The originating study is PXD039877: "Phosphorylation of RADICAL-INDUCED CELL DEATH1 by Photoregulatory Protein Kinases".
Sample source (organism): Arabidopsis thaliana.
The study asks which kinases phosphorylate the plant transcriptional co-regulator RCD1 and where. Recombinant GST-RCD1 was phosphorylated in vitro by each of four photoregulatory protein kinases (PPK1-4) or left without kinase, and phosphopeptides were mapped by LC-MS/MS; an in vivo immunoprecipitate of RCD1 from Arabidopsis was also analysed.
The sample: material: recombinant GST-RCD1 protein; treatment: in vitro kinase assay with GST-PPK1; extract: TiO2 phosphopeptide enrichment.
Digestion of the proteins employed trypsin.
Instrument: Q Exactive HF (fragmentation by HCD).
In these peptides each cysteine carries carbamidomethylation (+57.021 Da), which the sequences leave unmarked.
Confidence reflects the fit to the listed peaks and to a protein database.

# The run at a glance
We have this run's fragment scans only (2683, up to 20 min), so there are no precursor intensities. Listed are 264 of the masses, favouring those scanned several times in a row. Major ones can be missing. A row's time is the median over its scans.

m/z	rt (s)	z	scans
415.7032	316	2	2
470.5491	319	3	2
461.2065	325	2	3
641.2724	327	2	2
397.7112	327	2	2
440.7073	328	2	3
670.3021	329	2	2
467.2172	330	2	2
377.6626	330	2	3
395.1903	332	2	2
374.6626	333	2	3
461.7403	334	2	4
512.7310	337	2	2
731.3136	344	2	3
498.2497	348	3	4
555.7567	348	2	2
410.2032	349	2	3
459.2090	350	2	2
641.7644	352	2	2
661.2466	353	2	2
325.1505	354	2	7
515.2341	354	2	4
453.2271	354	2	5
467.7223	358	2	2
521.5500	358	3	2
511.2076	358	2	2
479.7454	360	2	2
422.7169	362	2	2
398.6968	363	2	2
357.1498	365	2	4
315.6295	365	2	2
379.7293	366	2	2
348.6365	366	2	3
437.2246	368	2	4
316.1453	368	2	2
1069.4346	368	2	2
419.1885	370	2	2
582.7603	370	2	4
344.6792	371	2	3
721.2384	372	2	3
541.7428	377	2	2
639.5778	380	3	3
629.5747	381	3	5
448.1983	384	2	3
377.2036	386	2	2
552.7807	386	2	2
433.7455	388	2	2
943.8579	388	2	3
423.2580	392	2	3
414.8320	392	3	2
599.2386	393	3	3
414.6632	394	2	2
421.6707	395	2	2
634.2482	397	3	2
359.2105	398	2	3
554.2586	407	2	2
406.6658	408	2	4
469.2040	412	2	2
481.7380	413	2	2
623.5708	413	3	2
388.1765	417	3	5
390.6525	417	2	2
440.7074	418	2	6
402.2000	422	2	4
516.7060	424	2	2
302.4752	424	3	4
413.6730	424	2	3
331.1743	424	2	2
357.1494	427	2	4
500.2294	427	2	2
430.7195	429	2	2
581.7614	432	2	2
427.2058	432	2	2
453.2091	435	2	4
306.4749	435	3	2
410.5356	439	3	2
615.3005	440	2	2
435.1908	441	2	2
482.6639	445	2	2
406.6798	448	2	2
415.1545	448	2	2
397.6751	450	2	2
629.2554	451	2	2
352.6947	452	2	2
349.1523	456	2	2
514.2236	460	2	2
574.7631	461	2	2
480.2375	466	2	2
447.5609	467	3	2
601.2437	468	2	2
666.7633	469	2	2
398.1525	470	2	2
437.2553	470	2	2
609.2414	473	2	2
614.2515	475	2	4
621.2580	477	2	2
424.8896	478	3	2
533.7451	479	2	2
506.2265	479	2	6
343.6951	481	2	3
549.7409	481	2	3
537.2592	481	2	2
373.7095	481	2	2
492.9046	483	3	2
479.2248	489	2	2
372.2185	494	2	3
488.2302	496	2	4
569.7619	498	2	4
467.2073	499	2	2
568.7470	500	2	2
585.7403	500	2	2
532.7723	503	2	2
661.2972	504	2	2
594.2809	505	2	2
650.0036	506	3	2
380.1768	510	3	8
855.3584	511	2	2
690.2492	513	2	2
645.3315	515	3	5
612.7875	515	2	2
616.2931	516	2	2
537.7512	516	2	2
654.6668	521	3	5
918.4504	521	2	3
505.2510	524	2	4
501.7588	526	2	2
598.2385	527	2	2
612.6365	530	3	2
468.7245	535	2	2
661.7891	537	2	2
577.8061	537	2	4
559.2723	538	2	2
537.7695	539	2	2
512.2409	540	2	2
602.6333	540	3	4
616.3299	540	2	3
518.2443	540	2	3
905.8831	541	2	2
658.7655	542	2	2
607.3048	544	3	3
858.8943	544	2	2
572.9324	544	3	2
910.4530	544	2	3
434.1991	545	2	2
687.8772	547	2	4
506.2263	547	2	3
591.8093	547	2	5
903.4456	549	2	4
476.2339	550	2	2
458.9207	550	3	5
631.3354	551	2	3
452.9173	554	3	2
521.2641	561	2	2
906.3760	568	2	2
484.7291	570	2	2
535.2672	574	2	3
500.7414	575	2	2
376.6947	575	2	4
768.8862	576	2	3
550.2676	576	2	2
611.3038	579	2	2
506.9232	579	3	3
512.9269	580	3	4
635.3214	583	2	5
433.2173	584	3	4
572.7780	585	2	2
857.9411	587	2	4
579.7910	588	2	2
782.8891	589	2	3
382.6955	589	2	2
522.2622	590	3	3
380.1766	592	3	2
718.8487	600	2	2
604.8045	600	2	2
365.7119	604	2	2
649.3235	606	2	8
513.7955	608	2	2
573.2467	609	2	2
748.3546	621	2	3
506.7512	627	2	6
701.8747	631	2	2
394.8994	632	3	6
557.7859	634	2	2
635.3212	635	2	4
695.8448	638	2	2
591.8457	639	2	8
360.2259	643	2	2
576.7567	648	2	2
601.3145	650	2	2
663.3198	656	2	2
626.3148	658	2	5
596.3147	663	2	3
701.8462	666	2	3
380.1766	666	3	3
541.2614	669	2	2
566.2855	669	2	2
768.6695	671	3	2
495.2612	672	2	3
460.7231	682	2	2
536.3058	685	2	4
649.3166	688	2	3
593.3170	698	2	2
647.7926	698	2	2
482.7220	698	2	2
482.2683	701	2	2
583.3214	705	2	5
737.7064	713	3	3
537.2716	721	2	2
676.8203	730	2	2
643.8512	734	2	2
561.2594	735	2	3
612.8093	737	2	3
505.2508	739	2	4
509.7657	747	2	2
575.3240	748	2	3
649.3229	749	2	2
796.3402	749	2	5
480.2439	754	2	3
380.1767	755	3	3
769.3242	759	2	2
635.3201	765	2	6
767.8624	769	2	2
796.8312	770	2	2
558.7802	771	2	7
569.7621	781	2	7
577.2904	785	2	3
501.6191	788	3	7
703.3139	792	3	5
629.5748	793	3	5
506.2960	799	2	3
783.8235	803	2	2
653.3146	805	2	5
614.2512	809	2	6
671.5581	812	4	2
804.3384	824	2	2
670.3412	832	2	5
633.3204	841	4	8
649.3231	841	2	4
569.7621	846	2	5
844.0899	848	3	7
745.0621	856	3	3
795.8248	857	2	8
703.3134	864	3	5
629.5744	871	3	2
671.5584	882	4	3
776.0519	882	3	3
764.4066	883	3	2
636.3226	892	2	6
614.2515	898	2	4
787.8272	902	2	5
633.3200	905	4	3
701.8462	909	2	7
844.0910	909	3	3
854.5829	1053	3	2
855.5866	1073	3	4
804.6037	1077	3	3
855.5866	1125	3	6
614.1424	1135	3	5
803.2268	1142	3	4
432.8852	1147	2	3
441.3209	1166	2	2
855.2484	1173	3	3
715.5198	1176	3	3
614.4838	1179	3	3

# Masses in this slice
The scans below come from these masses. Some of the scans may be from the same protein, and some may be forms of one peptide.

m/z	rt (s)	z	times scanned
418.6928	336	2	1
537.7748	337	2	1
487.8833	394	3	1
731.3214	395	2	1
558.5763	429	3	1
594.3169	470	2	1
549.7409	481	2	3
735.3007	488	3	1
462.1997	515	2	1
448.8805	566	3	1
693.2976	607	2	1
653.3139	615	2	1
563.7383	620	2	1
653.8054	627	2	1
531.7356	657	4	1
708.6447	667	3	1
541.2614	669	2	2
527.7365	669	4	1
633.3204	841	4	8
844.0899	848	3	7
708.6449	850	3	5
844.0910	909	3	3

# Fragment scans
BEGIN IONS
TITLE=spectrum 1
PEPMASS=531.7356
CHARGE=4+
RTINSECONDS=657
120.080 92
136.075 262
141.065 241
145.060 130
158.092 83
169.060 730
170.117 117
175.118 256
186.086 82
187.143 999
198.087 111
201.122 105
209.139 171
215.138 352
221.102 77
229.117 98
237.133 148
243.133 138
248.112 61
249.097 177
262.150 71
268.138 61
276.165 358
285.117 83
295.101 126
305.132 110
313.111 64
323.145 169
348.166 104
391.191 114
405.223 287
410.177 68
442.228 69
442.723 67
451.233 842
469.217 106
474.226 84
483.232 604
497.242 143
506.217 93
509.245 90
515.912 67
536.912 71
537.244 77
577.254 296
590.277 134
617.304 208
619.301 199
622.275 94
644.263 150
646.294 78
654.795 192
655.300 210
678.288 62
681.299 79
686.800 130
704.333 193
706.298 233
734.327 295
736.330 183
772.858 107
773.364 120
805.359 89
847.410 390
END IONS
Annotated peaks:
175.118: y1 +R
469.217: y3 +M[+15.9949]F
681.299: y5 +PD
483.232: y7(2+) +QR
622.275: y9(2+) +YD
686.800: y10(2+) +E
736.330: y11(2+) +V
536.912: y12(3+) +H
644.263: b12(2+)
158.092: y1-NH3
405.223: y3-CH4SO
617.304: y5-CH4SO
451.233: y7-CH4SO(2+)
474.226: y7-H2O(2+)
590.277: y9-CH4SO(2+)
654.795: y10-CH4SO(2+)
678.288: y10-NH3(2+)
704.333: y11-CH4SO(2+)
169.060: b2-H2O
313.111: b4-H2O
734.327: b8-H2O
323.145: internal-GQH
410.177: internal-SGQH
497.242: internal-DQRP
120.080: immonium F
136.075: immonium Y
537.244: y12(3+) 13C
655.300: y10-CH4SO(2+) 13C
First choice: EGGSGQHVEYDQRPDM[+15.9949]FR
Match confidence: 0.99

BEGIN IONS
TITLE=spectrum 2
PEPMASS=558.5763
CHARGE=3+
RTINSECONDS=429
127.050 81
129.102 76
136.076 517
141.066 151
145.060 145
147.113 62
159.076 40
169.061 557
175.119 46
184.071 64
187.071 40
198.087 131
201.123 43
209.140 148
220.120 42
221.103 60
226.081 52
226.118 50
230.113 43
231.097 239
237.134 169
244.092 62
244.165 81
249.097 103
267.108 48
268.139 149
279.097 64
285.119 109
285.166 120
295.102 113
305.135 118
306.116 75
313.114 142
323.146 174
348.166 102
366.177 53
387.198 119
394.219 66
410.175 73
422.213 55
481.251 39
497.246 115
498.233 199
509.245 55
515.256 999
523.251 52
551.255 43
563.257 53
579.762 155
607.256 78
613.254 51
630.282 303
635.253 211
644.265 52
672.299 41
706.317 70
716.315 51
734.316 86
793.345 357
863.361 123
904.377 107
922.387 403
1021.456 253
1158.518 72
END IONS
Annotated peaks:
231.097: y2 +PD
387.198: y3 +R
515.256: y4 +Q
630.282: y5 +D
793.345: y6 +Y
922.387: y7 +E
1021.456: y8 +V
1158.518: y9 +H
579.762: y9(2+)
672.299: y11(2+) +GQ
187.071: b2 +EG
244.092: b3 +G
644.265: b12(2+)
497.246: y4-H2O
498.233: y4-NH3
613.254: y5-NH3
904.377: y7-H2O
169.061: b2-H2O
226.081: b3-H2O
313.114: b4-H2O
635.253: b7-H2O
734.316: b8-H2O
863.361: b9-H2O
159.076: a2
127.050: internal-GS-H2O
145.060: internal-GS
209.140: internal-HV-CO
237.134: internal-HV
279.097: internal-YD
285.166: internal-QR
323.146: internal-GQH
348.166: internal-HVE-H2O
366.177: internal-HVE
410.175: internal-SGQH
422.213: internal-GQHV
563.257: internal-YDQR
136.076: immonium Y
First choice: EGGSGQHVEYDQRPD
Match confidence: 0.99

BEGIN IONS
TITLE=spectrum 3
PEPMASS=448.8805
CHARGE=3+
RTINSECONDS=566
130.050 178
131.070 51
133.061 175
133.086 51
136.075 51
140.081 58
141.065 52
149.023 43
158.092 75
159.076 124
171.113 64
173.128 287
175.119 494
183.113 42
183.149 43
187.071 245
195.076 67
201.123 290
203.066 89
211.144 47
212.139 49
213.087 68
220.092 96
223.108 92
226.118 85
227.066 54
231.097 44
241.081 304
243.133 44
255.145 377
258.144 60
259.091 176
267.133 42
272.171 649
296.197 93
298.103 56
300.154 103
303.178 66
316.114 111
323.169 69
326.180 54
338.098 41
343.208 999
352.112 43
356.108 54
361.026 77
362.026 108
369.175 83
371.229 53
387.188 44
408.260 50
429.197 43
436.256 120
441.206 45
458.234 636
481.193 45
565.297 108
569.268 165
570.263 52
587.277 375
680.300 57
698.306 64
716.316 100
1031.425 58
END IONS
Annotated peaks:
175.119: y1 +R
272.171: y2 +P
343.208: y3 +A
458.234: y4 +D
587.277: y5 +E
716.316: y6 +E
1031.425: y9 +GEE
201.123: b2 +LS
371.229: b4 +IG
158.092: y1-NH3
255.145: y2-NH3
326.180: y3-NH3
441.206: y4-NH3
569.268: y5-H2O
698.306: y6-H2O
183.113: b2-H2O
296.197: b3-H2O
173.128: a2
159.076: internal-GE-CO
171.113: internal-IG
187.071: internal-GE
231.097: internal-EE-CO
241.081: internal-EE-H2O
258.144: internal-SIG
259.091: internal-EE
298.103: internal-GEE-H2O
300.154: internal-IGE
316.114: internal-GEE
387.188: internal-SIGE
429.197: internal-IGEE
First choice: LSIGEEEEDAPR
Match confidence: 0.99

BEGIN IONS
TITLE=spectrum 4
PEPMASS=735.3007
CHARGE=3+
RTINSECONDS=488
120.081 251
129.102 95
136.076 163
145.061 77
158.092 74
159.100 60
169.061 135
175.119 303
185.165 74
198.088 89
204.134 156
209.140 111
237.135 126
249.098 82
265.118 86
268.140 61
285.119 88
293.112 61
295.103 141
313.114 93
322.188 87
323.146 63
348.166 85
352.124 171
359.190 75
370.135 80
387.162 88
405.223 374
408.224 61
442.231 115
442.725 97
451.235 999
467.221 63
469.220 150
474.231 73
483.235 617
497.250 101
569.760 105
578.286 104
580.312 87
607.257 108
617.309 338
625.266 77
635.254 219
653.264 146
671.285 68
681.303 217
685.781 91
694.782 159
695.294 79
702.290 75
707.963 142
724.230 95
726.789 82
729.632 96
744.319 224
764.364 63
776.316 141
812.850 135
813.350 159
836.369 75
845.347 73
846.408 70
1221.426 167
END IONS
Compared with scan 1, this peptide measures about 79.97 Da heavier. The peaks in common include that scan's y1, y3, y5 and y7(2+). Shifted by that mass, divided by the ion's charge: scan 1's y10(2+) to 726.789, y11(2+) to 776.316.
Annotated peaks:
175.119: y1 +R
322.188: y2 +F
469.220: y3 +M[+15.9949]
681.303: y5 +PD
483.235: y7(2+) +QR
726.789: y10(2+) +EY[+79.9663]D
776.316: y11(2+) +V
653.264: b7
158.092: y1-NH3
405.223: y3-CH4SO
451.235: y7-CH4SO(2+)
474.231: y7-H2O(2+)
694.782: y10-CH4SO(2+)
744.319: y11-CH4SO(2+)
169.061: b2-H2O
313.114: b4-H2O
370.135: b5-H2O
635.254: b7-H2O
1221.426: b11-H2O
625.266: a7
323.146: internal-GQH
497.250: internal-DQRP
120.081: immonium F
136.076: immonium Y
First choice: EGGSGQHVEY[+79.9663]DQRPDM[+15.9949]FR
Match confidence: 0.90

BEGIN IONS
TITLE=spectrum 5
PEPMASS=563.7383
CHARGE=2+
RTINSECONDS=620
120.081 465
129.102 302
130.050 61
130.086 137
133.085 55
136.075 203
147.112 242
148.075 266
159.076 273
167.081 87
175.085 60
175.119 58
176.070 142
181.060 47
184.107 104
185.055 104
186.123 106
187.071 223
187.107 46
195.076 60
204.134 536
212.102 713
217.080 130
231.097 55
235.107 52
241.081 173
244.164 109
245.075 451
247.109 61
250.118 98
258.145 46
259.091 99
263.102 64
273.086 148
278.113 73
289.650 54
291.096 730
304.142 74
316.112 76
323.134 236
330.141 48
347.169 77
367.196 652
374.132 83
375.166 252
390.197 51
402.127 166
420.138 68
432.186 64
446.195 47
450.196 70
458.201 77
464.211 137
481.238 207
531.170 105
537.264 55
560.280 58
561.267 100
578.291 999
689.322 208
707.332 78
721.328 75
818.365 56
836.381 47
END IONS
Annotated peaks:
147.112: y1 +K
204.134: y2 +G
367.196: y3 +Y
481.238: y4 +N
578.291: y5 +P
289.650: y5(2+)
707.332: y6 +E
836.381: y7 +E
176.070: b1 +[+27.9949]-F
291.096: b2 +D
420.138: b3 +E
129.102: y1-H2O
130.086: y1-NH3
186.123: y2-H2O
187.107: y2-NH3
464.211: y4-NH3
561.267: y5-NH3
689.322: y6-H2O
818.365: y7-H2O
273.086: b2-H2O
402.127: b3-H2O
531.170: b4-H2O
148.075: a1
263.102: a2
184.107: internal-PN-CO
212.102: internal-PN
217.080: internal-DE-CO
231.097: internal-EE-CO
241.081: internal-EE-H2O
245.075: internal-DE
250.118: internal-NY-CO
259.091: internal-EE
278.113: internal-NY
375.166: internal-PNY
432.186: internal-PNYG
120.081: immonium F
136.075: immonium Y
First choice: [+27.9949]-FDEEPNYGK
Match confidence: 0.85
Other possibilities: none of these (0.15)

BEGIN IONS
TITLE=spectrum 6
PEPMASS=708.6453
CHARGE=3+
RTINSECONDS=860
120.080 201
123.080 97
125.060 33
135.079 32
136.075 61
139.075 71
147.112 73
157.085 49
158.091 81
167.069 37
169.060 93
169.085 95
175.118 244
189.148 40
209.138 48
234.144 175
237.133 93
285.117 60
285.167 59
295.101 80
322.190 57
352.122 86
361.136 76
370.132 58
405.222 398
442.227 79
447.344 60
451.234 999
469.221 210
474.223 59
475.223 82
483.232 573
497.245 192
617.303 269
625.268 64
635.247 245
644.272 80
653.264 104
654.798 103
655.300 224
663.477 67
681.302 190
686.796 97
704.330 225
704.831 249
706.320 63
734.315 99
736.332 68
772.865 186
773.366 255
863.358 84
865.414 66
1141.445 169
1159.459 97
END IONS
The same neutral mass as scan 1, at another charge, but 3 min later. Recurring here: scan 1's b12(2+), y1, y3, y5, y7(2+), y10(2+) and y11(2+).
Annotated peaks:
175.118: y1 +R
322.190: y2 +F
469.221: y3 +M[+15.9949]
681.302: y5 +PD
483.232: y7(2+) +QR
686.796: y10(2+) +EYD
736.332: y11(2+) +V
653.264: b7
1159.459: b11
644.272: b12(2+) +Q
158.091: y1-NH3
405.222: y3-CH4SO
617.303: y5-CH4SO
451.234: y7-CH4SO(2+)
474.223: y7-H2O(2+)
654.798: y10-CH4SO(2+)
704.330: y11-CH4SO(2+)
169.060: b2-H2O
370.132: b5-H2O
635.247: b7-H2O
734.315: b8-H2O
863.358: b9-H2O
1141.445: b11-H2O
625.268: a7
497.245: internal-DQRP
120.080: immonium F
136.075: immonium Y
704.831: y11-CH4SO(2+) 13C
First choice: EGGSGQHVEYDQRPDM[+15.9949]FR
Match confidence: 0.90

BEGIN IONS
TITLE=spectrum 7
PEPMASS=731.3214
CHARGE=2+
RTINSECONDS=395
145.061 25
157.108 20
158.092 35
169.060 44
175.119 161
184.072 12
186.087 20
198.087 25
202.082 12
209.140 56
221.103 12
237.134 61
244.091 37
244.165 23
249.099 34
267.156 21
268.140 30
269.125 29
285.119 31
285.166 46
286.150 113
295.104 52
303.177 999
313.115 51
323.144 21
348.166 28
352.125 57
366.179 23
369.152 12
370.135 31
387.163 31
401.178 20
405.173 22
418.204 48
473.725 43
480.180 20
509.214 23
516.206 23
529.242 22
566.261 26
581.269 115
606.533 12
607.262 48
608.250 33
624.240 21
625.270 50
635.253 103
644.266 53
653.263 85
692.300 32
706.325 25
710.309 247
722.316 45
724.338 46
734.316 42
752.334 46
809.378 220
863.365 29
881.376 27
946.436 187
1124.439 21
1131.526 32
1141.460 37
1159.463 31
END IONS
Relative to scan 2, this peptide measures about 212.08 Da lighter. Shared peaks include that scan's b3 and b12(2+). Moved by the same mass: that scan's y3 to 175.119 (y1 here), y4 to 303.177 (y2 here), y5 to 418.204 (y3 here), y6 to 581.269 (y4 here), y7 to 710.309 (y5 here).
Annotated peaks:
175.119: y1 +R
303.177: y2 +Q
418.204: y3 +D
581.269: y4 +Y
710.309: y5 +E
809.378: y6 +V
946.436: y7 +H
473.725: y7(2+)
1131.526: y9 +GQ
566.261: y9(2+)
244.091: b3 +EGG
516.206: b6 +SGQ
653.263: b7 +H
752.334: b8 +V
881.376: b9 +E
1159.463: b11 +YD
644.266: b12(2+) +Q
157.108: y1-H2O
158.092: y1-NH3
285.166: y2-H2O
286.150: y2-NH3
401.178: y3-NH3
692.300: y5-H2O
529.242: y8-NH3(2+)
169.060: b2-H2O
313.115: b4-H2O
370.135: b5-H2O
635.253: b7-H2O
734.316: b8-H2O
863.365: b9-H2O
1141.460: b11-H2O
625.270: a7
724.338: a8
722.316: precursor-H2O(2+)
145.061: internal-GS
184.072: internal-GGS-H2O
186.087: internal-GQ
202.082: internal-GGS
209.140: internal-HV-CO
237.134: internal-HV
323.144: internal-GQH
348.166: internal-HVE-H2O
366.179: internal-HVE
First choice: EGGSGQHVEYDQR
Match confidence: 0.99

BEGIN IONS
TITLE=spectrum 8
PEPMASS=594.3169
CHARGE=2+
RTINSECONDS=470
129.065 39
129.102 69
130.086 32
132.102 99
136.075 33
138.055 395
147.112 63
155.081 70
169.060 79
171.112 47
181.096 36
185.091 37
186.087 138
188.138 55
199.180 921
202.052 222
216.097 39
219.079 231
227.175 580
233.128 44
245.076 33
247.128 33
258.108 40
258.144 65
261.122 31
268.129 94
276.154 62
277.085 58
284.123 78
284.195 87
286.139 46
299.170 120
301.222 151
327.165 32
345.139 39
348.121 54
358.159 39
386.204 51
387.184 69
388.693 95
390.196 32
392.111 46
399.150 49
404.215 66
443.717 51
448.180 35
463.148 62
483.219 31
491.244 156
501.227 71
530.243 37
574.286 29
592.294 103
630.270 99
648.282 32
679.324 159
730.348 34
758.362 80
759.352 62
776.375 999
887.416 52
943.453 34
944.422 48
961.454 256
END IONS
Annotated peaks:
147.112: y1 +K
276.154: y2 +E
404.215: y3 +Q
491.244: y4 +S
592.294: y5 +T
679.324: y6 +S
776.375: y7 +P
388.693: y7(2+)
961.454: y9 +GQ
227.175: b2 +LL
284.195: b3 +G
129.102: y1-H2O
130.086: y1-NH3
258.144: y2-H2O
386.204: y3-H2O
387.184: y3-NH3
574.286: y5-H2O
758.362: y7-H2O
759.352: y7-NH3
443.717: y8-H2O(2+)
943.453: y9-H2O
944.422: y9-NH3
199.180: a2
171.112: internal-LG
185.091: internal-PS
186.087: internal-GQ
216.097: internal-SQ
258.108: internal-QE
268.129: internal-PST-H2O
286.139: internal-PST
299.170: internal-LGQ
345.139: internal-SQE
501.227: internal-PSTSQ
630.270: internal-PSTSQE
First choice: LLGQPSTSQEK
Match confidence: 0.99

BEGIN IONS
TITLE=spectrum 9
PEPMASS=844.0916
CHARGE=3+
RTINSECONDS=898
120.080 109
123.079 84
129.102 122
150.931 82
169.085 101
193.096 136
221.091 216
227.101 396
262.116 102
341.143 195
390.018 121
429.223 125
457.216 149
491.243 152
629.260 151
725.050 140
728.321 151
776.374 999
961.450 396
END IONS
Relative to scan 8, the neutral mass is about 1342.63 Da heavier. The peaks in common include scan 8's y4, y7 and y9.
Annotated peaks:
491.243: y4
776.374: y7 +PST
961.450: y9 +GQ
221.091: b2 +GY
457.216: b4 +VH
629.260: b6 +GD
129.102: y1-H2O
193.096: a2
429.223: a4
227.101: internal-PE
262.116: internal-NF
341.143: internal-PEN
120.080: immonium F
First choice: GYVHGDVKPENFLLGQPSTSQEK
Match confidence: 0.90

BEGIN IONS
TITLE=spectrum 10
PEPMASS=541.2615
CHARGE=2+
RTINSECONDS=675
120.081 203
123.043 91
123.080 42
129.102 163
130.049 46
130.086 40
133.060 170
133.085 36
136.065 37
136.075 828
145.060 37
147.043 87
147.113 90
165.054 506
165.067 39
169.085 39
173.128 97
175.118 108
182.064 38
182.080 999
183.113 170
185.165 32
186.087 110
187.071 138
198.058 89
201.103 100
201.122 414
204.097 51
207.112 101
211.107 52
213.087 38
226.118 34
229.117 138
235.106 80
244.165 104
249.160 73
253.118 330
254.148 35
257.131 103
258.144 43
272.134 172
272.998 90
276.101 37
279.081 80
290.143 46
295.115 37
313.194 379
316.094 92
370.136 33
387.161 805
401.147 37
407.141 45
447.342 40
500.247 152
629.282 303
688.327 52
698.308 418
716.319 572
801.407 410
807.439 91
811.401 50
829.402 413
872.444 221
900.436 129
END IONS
Annotated peaks:
182.080: y1 +Y
253.118: y2 +A
272.134: b2 +RD
387.161: b3 +D
500.247: b4 +L
629.282: b5 +E
716.319: b6 +S
829.402: b7 +L
900.436: b8 +A
235.106: y2-H2O
370.136: b3-NH3
698.308: b6-H2O
688.327: a6
801.407: a7
872.444: a8
173.128: internal-SL-CO
183.113: internal-SL-H2O
201.122: internal-SL
229.117: internal-DL
136.075: immonium Y
First choice: RDDLESLAY
Match confidence: 0.99

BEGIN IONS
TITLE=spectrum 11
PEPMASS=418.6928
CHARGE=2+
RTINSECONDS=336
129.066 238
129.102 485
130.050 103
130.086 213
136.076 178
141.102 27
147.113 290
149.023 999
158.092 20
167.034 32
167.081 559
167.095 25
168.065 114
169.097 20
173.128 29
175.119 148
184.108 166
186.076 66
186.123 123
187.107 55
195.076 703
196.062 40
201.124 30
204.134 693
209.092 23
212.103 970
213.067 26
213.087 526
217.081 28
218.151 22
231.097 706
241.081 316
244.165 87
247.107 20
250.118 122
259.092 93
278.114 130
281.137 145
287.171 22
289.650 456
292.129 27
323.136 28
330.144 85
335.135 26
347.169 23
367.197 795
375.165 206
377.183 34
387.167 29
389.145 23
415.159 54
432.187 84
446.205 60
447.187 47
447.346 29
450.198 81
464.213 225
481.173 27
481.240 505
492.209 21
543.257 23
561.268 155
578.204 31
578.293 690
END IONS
Relative to scan 5, this peptide measures about 290.09 Da lighter. Recurring here: scan 5's y1, y2, y3, y4, y5 and y5(2+).
Annotated peaks:
147.113: y1 +K
204.134: y2 +G
367.197: y3 +Y
481.240: y4 +N
578.293: y5 +P
289.650: y5(2+)
259.092: b2 +EE
129.102: y1-H2O
130.086: y1-NH3
186.123: y2-H2O
187.107: y2-NH3
464.213: y4-NH3
561.268: y5-NH3
281.137: y5-NH3(2+)
241.081: b2-H2O
231.097: a2
184.108: internal-PN-CO
212.103: internal-PN
250.118: internal-NY-CO
278.114: internal-NY
335.135: internal-NYG
375.165: internal-PNY
432.187: internal-PNYG
136.076: immonium Y
First choice: EEPNYGK
Match confidence: 0.99

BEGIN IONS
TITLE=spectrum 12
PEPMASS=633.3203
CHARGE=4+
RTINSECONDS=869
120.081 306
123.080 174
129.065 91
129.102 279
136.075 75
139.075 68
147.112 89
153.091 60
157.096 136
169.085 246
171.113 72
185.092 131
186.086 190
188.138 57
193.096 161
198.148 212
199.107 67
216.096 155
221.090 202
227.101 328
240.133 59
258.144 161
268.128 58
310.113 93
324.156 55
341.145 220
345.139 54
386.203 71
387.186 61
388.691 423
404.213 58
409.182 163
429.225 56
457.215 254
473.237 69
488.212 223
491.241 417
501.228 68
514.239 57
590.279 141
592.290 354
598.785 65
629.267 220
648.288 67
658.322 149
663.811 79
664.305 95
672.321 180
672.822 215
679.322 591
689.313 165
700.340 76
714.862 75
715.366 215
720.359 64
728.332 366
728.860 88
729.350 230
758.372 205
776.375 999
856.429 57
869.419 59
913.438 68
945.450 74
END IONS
The same neutral mass as scan 9, at another charge and at about the same time. The peaks in common include that scan's b2, b4, b6, y4 and y7.
Annotated peaks:
147.112: y1 +K
404.213: y3 +QE
491.241: y4 +S
592.290: y5 +T
679.322: y6 +S
776.375: y7 +P
388.691: y7(2+)
221.090: b2 +GY
457.215: b4 +VH
514.239: b5 +G
629.267: b6 +D
728.332: b7 +V
856.429: b8 +K
598.785: b11(2+) +PEN
672.321: b12(2+) +F
728.860: b13(2+) +L
129.102: y1-H2O
258.144: y2-H2O
386.203: y3-H2O
387.186: y3-NH3
473.237: y4-H2O
758.372: y7-H2O
590.279: b11-NH3(2+)
663.811: b12-NH3(2+)
193.096: a2
429.225: a4
700.340: a7
157.096: internal-PS-CO
171.113: internal-LG
185.092: internal-PS
186.086: internal-GQ
199.107: internal-PE-CO
216.096: internal-SQ
227.101: internal-PE
310.113: internal-HGD
341.145: internal-PEN
345.139: internal-SQE
409.182: internal-VHGD
488.212: internal-PENF
501.228: internal-PSTSQ
120.081: immonium F
136.075: immonium Y
672.822: b12(2+) 13C
First choice: GYVHGDVKPENFLLGQPSTSQEK
Match confidence: 0.99

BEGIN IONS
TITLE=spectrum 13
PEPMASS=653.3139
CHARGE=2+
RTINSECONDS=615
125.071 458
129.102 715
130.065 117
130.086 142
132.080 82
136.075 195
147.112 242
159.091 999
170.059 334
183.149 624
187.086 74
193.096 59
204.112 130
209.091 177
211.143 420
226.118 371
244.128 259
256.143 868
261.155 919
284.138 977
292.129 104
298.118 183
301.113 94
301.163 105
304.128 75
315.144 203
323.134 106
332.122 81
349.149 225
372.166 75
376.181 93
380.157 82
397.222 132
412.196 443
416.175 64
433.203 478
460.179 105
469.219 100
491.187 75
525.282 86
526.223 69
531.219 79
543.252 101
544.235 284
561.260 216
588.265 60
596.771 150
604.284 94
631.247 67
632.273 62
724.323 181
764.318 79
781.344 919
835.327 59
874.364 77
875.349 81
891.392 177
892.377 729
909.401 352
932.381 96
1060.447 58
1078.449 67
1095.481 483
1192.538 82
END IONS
Annotated peaks:
147.112: y1 +K
261.155: y2 +N
376.181: y3 +D
433.203: y4 +G
561.260: y5 +Q
724.323: y6 +Y
781.344: y7 +G
909.401: y8 +Q
1095.481: y9 +W
1192.538: y10 +P
596.771: y10(2+)
211.143: b2 +LP
397.222: b3 +W
525.282: b4 +Q
129.102: y1-H2O
130.086: y1-NH3
244.128: y2-NH3
416.175: y4-NH3
543.252: y5-H2O
544.235: y5-NH3
764.318: y7-NH3
891.392: y8-H2O
892.377: y8-NH3
1078.449: y9-NH3
183.149: a2
256.143: internal-PW-CO
284.138: internal-PW
292.129: internal-YQ
301.113: internal-QGD
315.144: internal-WQ
349.149: internal-QGY
372.166: internal-WQG
412.196: internal-PWQ
469.219: internal-PWQG
136.075: immonium Y
159.091: immonium W
First choice: LPWQGYQGDNK
Match confidence: 0.99

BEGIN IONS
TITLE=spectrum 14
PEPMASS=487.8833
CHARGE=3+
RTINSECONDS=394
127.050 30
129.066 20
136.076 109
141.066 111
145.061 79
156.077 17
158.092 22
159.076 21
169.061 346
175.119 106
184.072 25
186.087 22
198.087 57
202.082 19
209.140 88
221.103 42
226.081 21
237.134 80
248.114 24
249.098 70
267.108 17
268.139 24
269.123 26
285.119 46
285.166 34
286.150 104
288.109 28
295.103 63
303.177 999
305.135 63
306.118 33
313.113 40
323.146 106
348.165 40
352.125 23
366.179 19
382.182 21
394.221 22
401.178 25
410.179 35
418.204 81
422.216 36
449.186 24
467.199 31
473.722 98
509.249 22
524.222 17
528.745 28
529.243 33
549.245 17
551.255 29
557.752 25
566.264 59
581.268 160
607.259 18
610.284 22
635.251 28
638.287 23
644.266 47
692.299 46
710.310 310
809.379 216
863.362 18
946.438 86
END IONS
Same neutral mass as scan 7, in a different charge state and at about the same time. Shared peaks include scan 7's y2, y3, y4, y5, y6, y7, y7(2+) and y9(2+).
Annotated peaks:
175.119: y1 +R
303.177: y2 +Q
418.204: y3 +D
581.268: y4 +Y
710.310: y5 +E
809.379: y6 +V
946.438: y7 +H
473.722: y7(2+)
566.264: y9(2+) +GQ
638.287: y11(2+) +GS
644.266: b12(2+)
158.092: y1-NH3
285.166: y2-H2O
286.150: y2-NH3
401.178: y3-NH3
692.299: y5-H2O
528.745: y8-H2O(2+)
529.243: y8-NH3(2+)
557.752: y9-NH3(2+)
169.061: b2-H2O
226.081: b3-H2O
313.113: b4-H2O
635.251: b7-H2O
863.362: b9-H2O
159.076: a2
127.050: internal-GS-H2O
145.061: internal-GS
184.072: internal-GGS-H2O
186.087: internal-GQ
202.082: internal-GGS
209.140: internal-HV-CO
237.134: internal-HV
323.146: internal-GQH
348.165: internal-HVE-H2O
366.179: internal-HVE
410.179: internal-SGQH
422.216: internal-GQHV
136.076: immonium Y
First choice: EGGSGQHVEYDQR
Match confidence: 0.99

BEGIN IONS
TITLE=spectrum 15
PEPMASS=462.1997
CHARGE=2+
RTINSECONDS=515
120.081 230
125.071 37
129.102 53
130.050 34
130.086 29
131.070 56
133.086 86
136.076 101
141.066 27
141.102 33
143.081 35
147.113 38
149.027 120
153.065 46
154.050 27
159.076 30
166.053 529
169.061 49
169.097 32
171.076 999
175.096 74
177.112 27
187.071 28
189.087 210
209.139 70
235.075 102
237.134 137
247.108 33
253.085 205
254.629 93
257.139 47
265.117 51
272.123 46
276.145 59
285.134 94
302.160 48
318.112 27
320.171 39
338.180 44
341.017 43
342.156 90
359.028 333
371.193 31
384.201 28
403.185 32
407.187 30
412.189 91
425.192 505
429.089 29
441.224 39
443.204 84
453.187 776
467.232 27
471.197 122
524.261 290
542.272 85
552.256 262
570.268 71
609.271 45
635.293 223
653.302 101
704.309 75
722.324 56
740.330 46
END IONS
Annotated peaks:
166.053: y1 +M[+15.9949]
253.085: y2 +S
187.071: b2 +EG
471.197: b4 +FH
570.268: b5 +V
189.087: y2-CH4SO
235.075: y2-H2O
169.061: b2-H2O
552.256: b5-H2O
653.302: b6-H2O
740.330: b7-H2O
159.076: a2
443.204: a4
542.272: a5
320.171: internal-HVT-H2O
338.180: internal-HVT
342.156: internal-GFH
384.201: internal-FHV
441.224: internal-GFHV
120.081: immonium F
First choice: EGFHVTSM[+15.9949]
Match confidence: 0.99

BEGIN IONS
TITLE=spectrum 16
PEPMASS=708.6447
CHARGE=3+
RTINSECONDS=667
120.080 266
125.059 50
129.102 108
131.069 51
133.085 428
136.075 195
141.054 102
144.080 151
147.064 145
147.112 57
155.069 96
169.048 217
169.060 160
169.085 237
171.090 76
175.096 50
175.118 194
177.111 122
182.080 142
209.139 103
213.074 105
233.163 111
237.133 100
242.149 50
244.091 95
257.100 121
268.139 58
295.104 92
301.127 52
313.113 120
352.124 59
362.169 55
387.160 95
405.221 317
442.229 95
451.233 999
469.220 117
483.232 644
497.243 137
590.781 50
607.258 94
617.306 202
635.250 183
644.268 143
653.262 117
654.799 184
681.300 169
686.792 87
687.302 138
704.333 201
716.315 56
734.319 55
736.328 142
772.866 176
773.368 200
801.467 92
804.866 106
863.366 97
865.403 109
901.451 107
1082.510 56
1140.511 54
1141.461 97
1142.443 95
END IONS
The same neutral mass as scan 1, in a different charge state and at about the same time. Recurring here: scan 1's b12(2+), y1, y3, y5, y7(2+), y10(2+) and y11(2+).
Annotated peaks:
175.118: y1 +R
469.220: y3 +M[+15.9949]F
681.300: y5 +PD
483.232: y7(2+) +QR
686.792: y10(2+) +EYD
736.328: y11(2+) +V
804.866: y12(2+) +H
244.091: b3 +EGG
653.262: b7
644.268: b12(2+)
405.221: y3-CH4SO
451.233: y7-CH4SO(2+)
654.799: y10-CH4SO(2+)
704.333: y11-CH4SO(2+)
772.866: y12-CH4SO(2+)
169.060: b2-H2O
313.113: b4-H2O
635.250: b7-H2O
734.319: b8-H2O
863.366: b9-H2O
1141.461: b11-H2O
1142.443: b11-NH3
497.243: internal-DQRP
120.080: immonium F
136.075: immonium Y
773.368: y12-CH4SO(2+) 13C
First choice: EGGSGQHVEYDQRPDM[+15.9949]FR
Match confidence: 0.99

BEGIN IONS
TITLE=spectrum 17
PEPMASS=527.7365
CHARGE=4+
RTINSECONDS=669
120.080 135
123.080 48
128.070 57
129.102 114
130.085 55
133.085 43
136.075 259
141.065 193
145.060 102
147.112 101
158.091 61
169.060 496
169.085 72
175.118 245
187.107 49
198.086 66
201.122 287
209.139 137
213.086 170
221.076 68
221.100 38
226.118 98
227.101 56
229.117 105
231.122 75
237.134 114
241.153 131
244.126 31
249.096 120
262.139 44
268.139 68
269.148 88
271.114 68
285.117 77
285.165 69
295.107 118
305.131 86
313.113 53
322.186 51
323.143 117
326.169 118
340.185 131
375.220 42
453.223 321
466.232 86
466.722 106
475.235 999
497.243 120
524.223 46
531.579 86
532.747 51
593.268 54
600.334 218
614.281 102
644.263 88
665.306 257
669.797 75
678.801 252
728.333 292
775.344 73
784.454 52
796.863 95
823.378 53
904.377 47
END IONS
Against scan 16, this peptide measures about 16.00 Da lighter. Shared peaks include scan 16's b12(2+) and y1. Shifted by that mass, divided by the ion's charge: that scan's y3 to 453.223, y5 to 665.306, y7(2+) to 475.235, y10(2+) to 678.801, y11(2+) to 728.333.
Annotated peaks:
175.118: y1 +R
322.186: y2 +F
453.223: y3 +M
665.306: y5 +PD
475.235: y7(2+) +QR
532.747: y8(2+) +D
614.281: y9(2+) +Y
678.801: y10(2+) +E
728.333: y11(2+) +V
796.863: y12(2+) +H
531.579: y12(3+)
593.268: y14(3+) +GQ
644.263: b12(2+)
158.091: y1-NH3
466.232: y7-H2O(2+)
466.722: y7-NH3(2+)
669.797: y10-H2O(2+)
169.060: b2-H2O
313.113: b4-H2O
145.060: internal-GS
201.122: internal-VE-CO
209.139: internal-HV-CO
213.086: internal-PD
229.117: internal-VE
237.134: internal-HV
285.165: internal-QR
323.143: internal-GQH
497.243: internal-DQRP
120.080: immonium F
136.075: immonium Y
First choice: EGGSGQHVEYDQRPDMFR
Match confidence: 0.99

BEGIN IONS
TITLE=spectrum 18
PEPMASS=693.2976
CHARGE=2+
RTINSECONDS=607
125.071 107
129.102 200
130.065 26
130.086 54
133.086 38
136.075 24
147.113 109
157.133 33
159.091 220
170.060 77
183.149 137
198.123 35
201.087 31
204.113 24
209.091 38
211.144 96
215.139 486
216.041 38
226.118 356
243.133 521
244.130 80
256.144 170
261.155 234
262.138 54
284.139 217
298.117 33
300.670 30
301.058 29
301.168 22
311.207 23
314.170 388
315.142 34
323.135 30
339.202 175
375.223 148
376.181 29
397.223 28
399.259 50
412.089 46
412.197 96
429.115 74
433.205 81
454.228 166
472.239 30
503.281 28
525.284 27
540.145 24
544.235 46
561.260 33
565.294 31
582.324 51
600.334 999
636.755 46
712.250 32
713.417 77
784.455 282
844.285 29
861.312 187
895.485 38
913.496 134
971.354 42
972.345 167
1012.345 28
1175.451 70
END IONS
Against scan 13, the neutral mass is about 79.97 Da heavier. Recurring here: scan 13's b2, b3, b4, y1, y2, y3, y4 and y5. Moved by the same mass, divided by the ion's charge: that scan's y7 to 861.312, y9 to 1175.451, y10(2+) to 636.755.
Annotated peaks:
147.113: y1 +K
261.155: y2 +N
376.181: y3 +D
433.205: y4 +G
561.260: y5 +Q
861.312: y7 +GY[+79.9663]
1175.451: y9 +WQ
636.755: y10(2+) +P
211.144: b2 +LP
397.223: b3 +W
525.284: b4 +Q
129.102: y1-H2O
130.086: y1-NH3
244.130: y2-NH3
544.235: y5-NH3
844.285: y7-NH3
971.354: y8-H2O
972.345: y8-NH3
183.149: a2
412.197: internal-PWQ
429.115: internal-QGY[+79.9663]
712.250: internal-PWQGY[+79.9663]
136.075: immonium Y
159.091: immonium W
216.041: immonium Y(ph)
First choice: LPWQGY[+79.9663]QGDNK
Match confidence: 0.99

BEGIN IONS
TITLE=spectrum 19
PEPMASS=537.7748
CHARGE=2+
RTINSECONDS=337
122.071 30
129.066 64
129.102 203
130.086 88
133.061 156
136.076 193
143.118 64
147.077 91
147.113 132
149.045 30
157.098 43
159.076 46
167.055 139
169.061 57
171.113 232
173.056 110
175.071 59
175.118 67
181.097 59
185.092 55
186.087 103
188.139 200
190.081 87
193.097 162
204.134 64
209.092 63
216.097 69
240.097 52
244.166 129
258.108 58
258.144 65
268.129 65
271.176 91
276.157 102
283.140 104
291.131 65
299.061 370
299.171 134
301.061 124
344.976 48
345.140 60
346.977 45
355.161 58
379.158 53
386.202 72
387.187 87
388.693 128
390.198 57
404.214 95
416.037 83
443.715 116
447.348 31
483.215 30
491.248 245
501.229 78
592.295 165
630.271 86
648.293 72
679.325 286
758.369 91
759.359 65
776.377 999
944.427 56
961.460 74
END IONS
Compared with scan 8, this peptide measures about 113.08 Da lighter. Shared peaks include that scan's y2, y3, y4, y5, y6, y7, y7(2+) and y9. Moved by the same mass: scan 8's b3 to 171.113 (b2 here).
Annotated peaks:
147.113: y1 +K
276.157: y2 +E
404.214: y3 +Q
491.248: y4 +S
592.295: y5 +T
679.325: y6 +S
776.377: y7 +P
388.693: y7(2+)
961.460: y9 +GQ
171.113: b2 +LG
299.171: b3 +Q
129.102: y1-H2O
130.086: y1-NH3
258.144: y2-H2O
386.202: y3-H2O
387.187: y3-NH3
758.369: y7-H2O
443.715: y8-H2O(2+)
944.427: y9-NH3
143.118: a2
271.176: a3
157.098: internal-PS-CO
185.092: internal-PS
186.087: internal-GQ
216.097: internal-SQ
240.097: internal-QE-H2O
258.108: internal-QE
283.140: internal-GQP
345.140: internal-SQE
501.229: internal-PSTSQ
630.271: internal-PSTSQE
First choice: LGQPSTSQEK
Match confidence: 0.99

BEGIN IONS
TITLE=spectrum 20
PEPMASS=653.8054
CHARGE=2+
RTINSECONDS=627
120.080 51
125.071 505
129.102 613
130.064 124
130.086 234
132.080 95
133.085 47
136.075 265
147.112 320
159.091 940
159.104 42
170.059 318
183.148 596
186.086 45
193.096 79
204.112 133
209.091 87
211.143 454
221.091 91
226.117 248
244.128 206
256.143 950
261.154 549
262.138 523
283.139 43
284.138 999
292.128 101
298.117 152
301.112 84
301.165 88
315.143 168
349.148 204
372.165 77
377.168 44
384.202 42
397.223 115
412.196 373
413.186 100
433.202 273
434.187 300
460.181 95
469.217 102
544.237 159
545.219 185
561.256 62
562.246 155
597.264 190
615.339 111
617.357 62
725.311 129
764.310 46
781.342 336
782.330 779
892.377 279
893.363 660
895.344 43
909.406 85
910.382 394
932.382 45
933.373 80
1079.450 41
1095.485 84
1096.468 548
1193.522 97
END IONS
Relative to scan 13, the neutral mass is about 0.98 Da heavier. Recurring here: scan 13's b2, b3 and y1. Moved by the same mass: that scan's y2 to 262.138, y3 to 377.168, y4 to 434.187, y5 to 562.246, y6 to 725.311.
Annotated peaks:
147.112: y1 +K
262.138: y2 +N[+0.9840]
377.168: y3 +D
434.187: y4 +G
562.246: y5 +Q
725.311: y6 +Y
782.330: y7 +G
910.382: y8 +Q
1096.468: y9 +W
1193.522: y10 +P
597.264: y10(2+)
211.143: b2 +LP
397.223: b3 +W
129.102: y1-H2O
130.086: y1-NH3
244.128: y2-H2O
544.237: y5-H2O
545.219: y5-NH3
764.310: y7-H2O
892.377: y8-H2O
893.363: y8-NH3
1079.450: y9-NH3
183.148: a2
186.086: internal-QG
193.096: internal-GY-CO
221.091: internal-GY
256.143: internal-PW-CO
284.138: internal-PW
292.128: internal-YQ
301.112: internal-QGD
315.143: internal-WQ
349.148: internal-QGY
372.165: internal-WQG
412.196: internal-PWQ
469.217: internal-PWQG
136.075: immonium Y
159.091: immonium W
First choice: LPWQGYQGDN[+0.9840]K
Match confidence: 0.90

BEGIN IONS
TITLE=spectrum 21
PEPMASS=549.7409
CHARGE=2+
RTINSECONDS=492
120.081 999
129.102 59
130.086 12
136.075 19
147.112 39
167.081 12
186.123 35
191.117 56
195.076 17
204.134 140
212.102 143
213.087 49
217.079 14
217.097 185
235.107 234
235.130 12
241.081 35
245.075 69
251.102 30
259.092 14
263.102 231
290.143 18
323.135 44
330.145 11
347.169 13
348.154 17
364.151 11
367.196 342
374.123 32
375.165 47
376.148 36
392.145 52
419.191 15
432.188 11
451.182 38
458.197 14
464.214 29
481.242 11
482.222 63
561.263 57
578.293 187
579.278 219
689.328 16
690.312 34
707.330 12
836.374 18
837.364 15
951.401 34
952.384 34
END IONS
Against scan 5, this peptide measures about 27.99 Da lighter. Shared peaks include scan 5's y1, y2, y3, y4, y5, y6 and y7. Moved by the same mass: that scan's b2 to 263.102, b3 to 392.145.
Annotated peaks:
147.112: y1 +K
204.134: y2 +G
367.196: y3 +Y
481.242: y4 +N
578.293: y5 +P
707.330: y6 +E
836.374: y7 +E
951.401: y8 +D
263.102: b2 +FD
392.145: b3 +E
129.102: y1-H2O
130.086: y1-NH3
186.123: y2-H2O
464.214: y4-NH3
561.263: y5-NH3
689.328: y6-H2O
690.312: y6-NH3
235.107: a2
364.151: a3
212.102: internal-PN
217.079: internal-DE-CO
241.081: internal-EE-H2O
245.075: internal-DE
259.092: internal-EE
375.165: internal-PNY
432.188: internal-PNYG
120.081: immonium F
136.075: immonium Y
First choice: FDEEPNYGK
Match confidence: 0.99

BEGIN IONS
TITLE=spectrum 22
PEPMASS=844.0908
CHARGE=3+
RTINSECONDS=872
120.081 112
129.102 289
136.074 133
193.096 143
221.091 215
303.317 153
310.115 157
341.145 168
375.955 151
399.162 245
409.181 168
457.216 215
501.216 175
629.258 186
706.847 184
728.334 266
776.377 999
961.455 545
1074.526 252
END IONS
The same neutral mass as scan 12, in a different charge state and at about the same time. The peaks in common include that scan's b2, b4, b6, b7 and y7.
Annotated peaks:
776.377: y7
961.455: y9 +GQ
1074.526: y10 +L
221.091: b2 +GY
457.216: b4 +VH
629.258: b6 +GD
728.334: b7 +V
129.102: y1-H2O
193.096: a2
310.115: internal-HGD
341.145: internal-PEN
409.181: internal-VHGD
120.081: immonium F
136.074: immonium Y
First choice: GYVHGDVKPENFLLGQPSTSQEK
Match confidence: 0.90

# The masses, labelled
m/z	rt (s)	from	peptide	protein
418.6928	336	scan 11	EEPNYGK	non-specific serine/threonine protein kinase (A0A7G2EPX0)
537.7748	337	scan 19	LGQPSTSQEK	non-specific serine/threonine protein kinase (A0A7G2EPX0)
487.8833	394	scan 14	EGGSGQHVEYDQR	non-specific serine/threonine protein kinase (A0A7G2EPX0)
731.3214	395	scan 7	EGGSGQHVEYDQR	non-specific serine/threonine protein kinase (A0A7G2EPX0)
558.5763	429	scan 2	EGGSGQHVEYDQRPD	non-specific serine/threonine protein kinase (A0A7G2EPX0)
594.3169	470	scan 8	LLGQPSTSQEK	non-specific serine/threonine protein kinase (A0A7G2EPX0)
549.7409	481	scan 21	FDEEPNYGK	non-specific serine/threonine protein kinase (A0A7G2EPX0)
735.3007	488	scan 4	EGGSGQHVEY[+79.9663]DQRPDM[+15.9949]FR	non-specific serine/threonine protein kinase (A0A7G2EPX0)
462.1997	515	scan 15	EGFHVTSM[+15.9949]	non-specific serine/threonine protein kinase (A0A384KXE3)
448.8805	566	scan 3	LSIGEEEEDAPR	non-specific serine/threonine protein kinase (A0A7G2EPX0)
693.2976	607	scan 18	LPWQGY[+79.9663]QGDNK	non-specific serine/threonine protein kinase (A0A384KXE3)
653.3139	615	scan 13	LPWQGYQGDNK	non-specific serine/threonine protein kinase (A0A384KXE3)
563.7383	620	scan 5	[+27.9949]-FDEEPNYGK	non-specific serine/threonine protein kinase (A0A7G2EPX0)
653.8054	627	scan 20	LPWQGYQGDN[+0.9840]K	non-specific serine/threonine protein kinase (A0A384KXE3)
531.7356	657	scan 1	EGGSGQHVEYDQRPDM[+15.9949]FR	non-specific serine/threonine protein kinase (A0A7G2EPX0)
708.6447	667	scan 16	EGGSGQHVEYDQRPDM[+15.9949]FR	non-specific serine/threonine protein kinase (A0A7G2EPX0)
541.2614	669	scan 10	RDDLESLAY	non-specific serine/threonine protein kinase (A0A384KXE3)
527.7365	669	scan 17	EGGSGQHVEYDQRPDMFR	non-specific serine/threonine protein kinase (A0A7G2EPX0)
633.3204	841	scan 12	GYVHGDVKPENFLLGQPSTSQEK	non-specific serine/threonine protein kinase (A0A7G2EPX0)
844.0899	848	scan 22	GYVHGDVKPENFLLGQPSTSQEK	non-specific serine/threonine protein kinase (A0A7G2EPX0)
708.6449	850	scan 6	EGGSGQHVEYDQRPDM[+15.9949]FR	non-specific serine/threonine protein kinase (A0A7G2EPX0)
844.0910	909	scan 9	GYVHGDVKPENFLLGQPSTSQEK	non-specific serine/threonine protein kinase (A0A7G2EPX0)

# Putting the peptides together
- Scans 1, 2, 3, 4, 5, 6, 7, 8, 9, 11, 12, 14, 16, 17, 19, 21 and 22: 9 peptides of non-specific serine/threonine protein kinase (AT9943_LOCUS10940, A0A7G2EPX0). These scans cover residues 434-456, 471-488, 571-579 and 616-627 of its 875 residues.
- Scans 10, 13, 15, 18 and 20: 3 peptides of non-specific serine/threonine protein kinase (AXX17_At3g03350, A0A384KXE3). These scans cover residues 337-345, 355-365 and 592-599 of its 701 residues.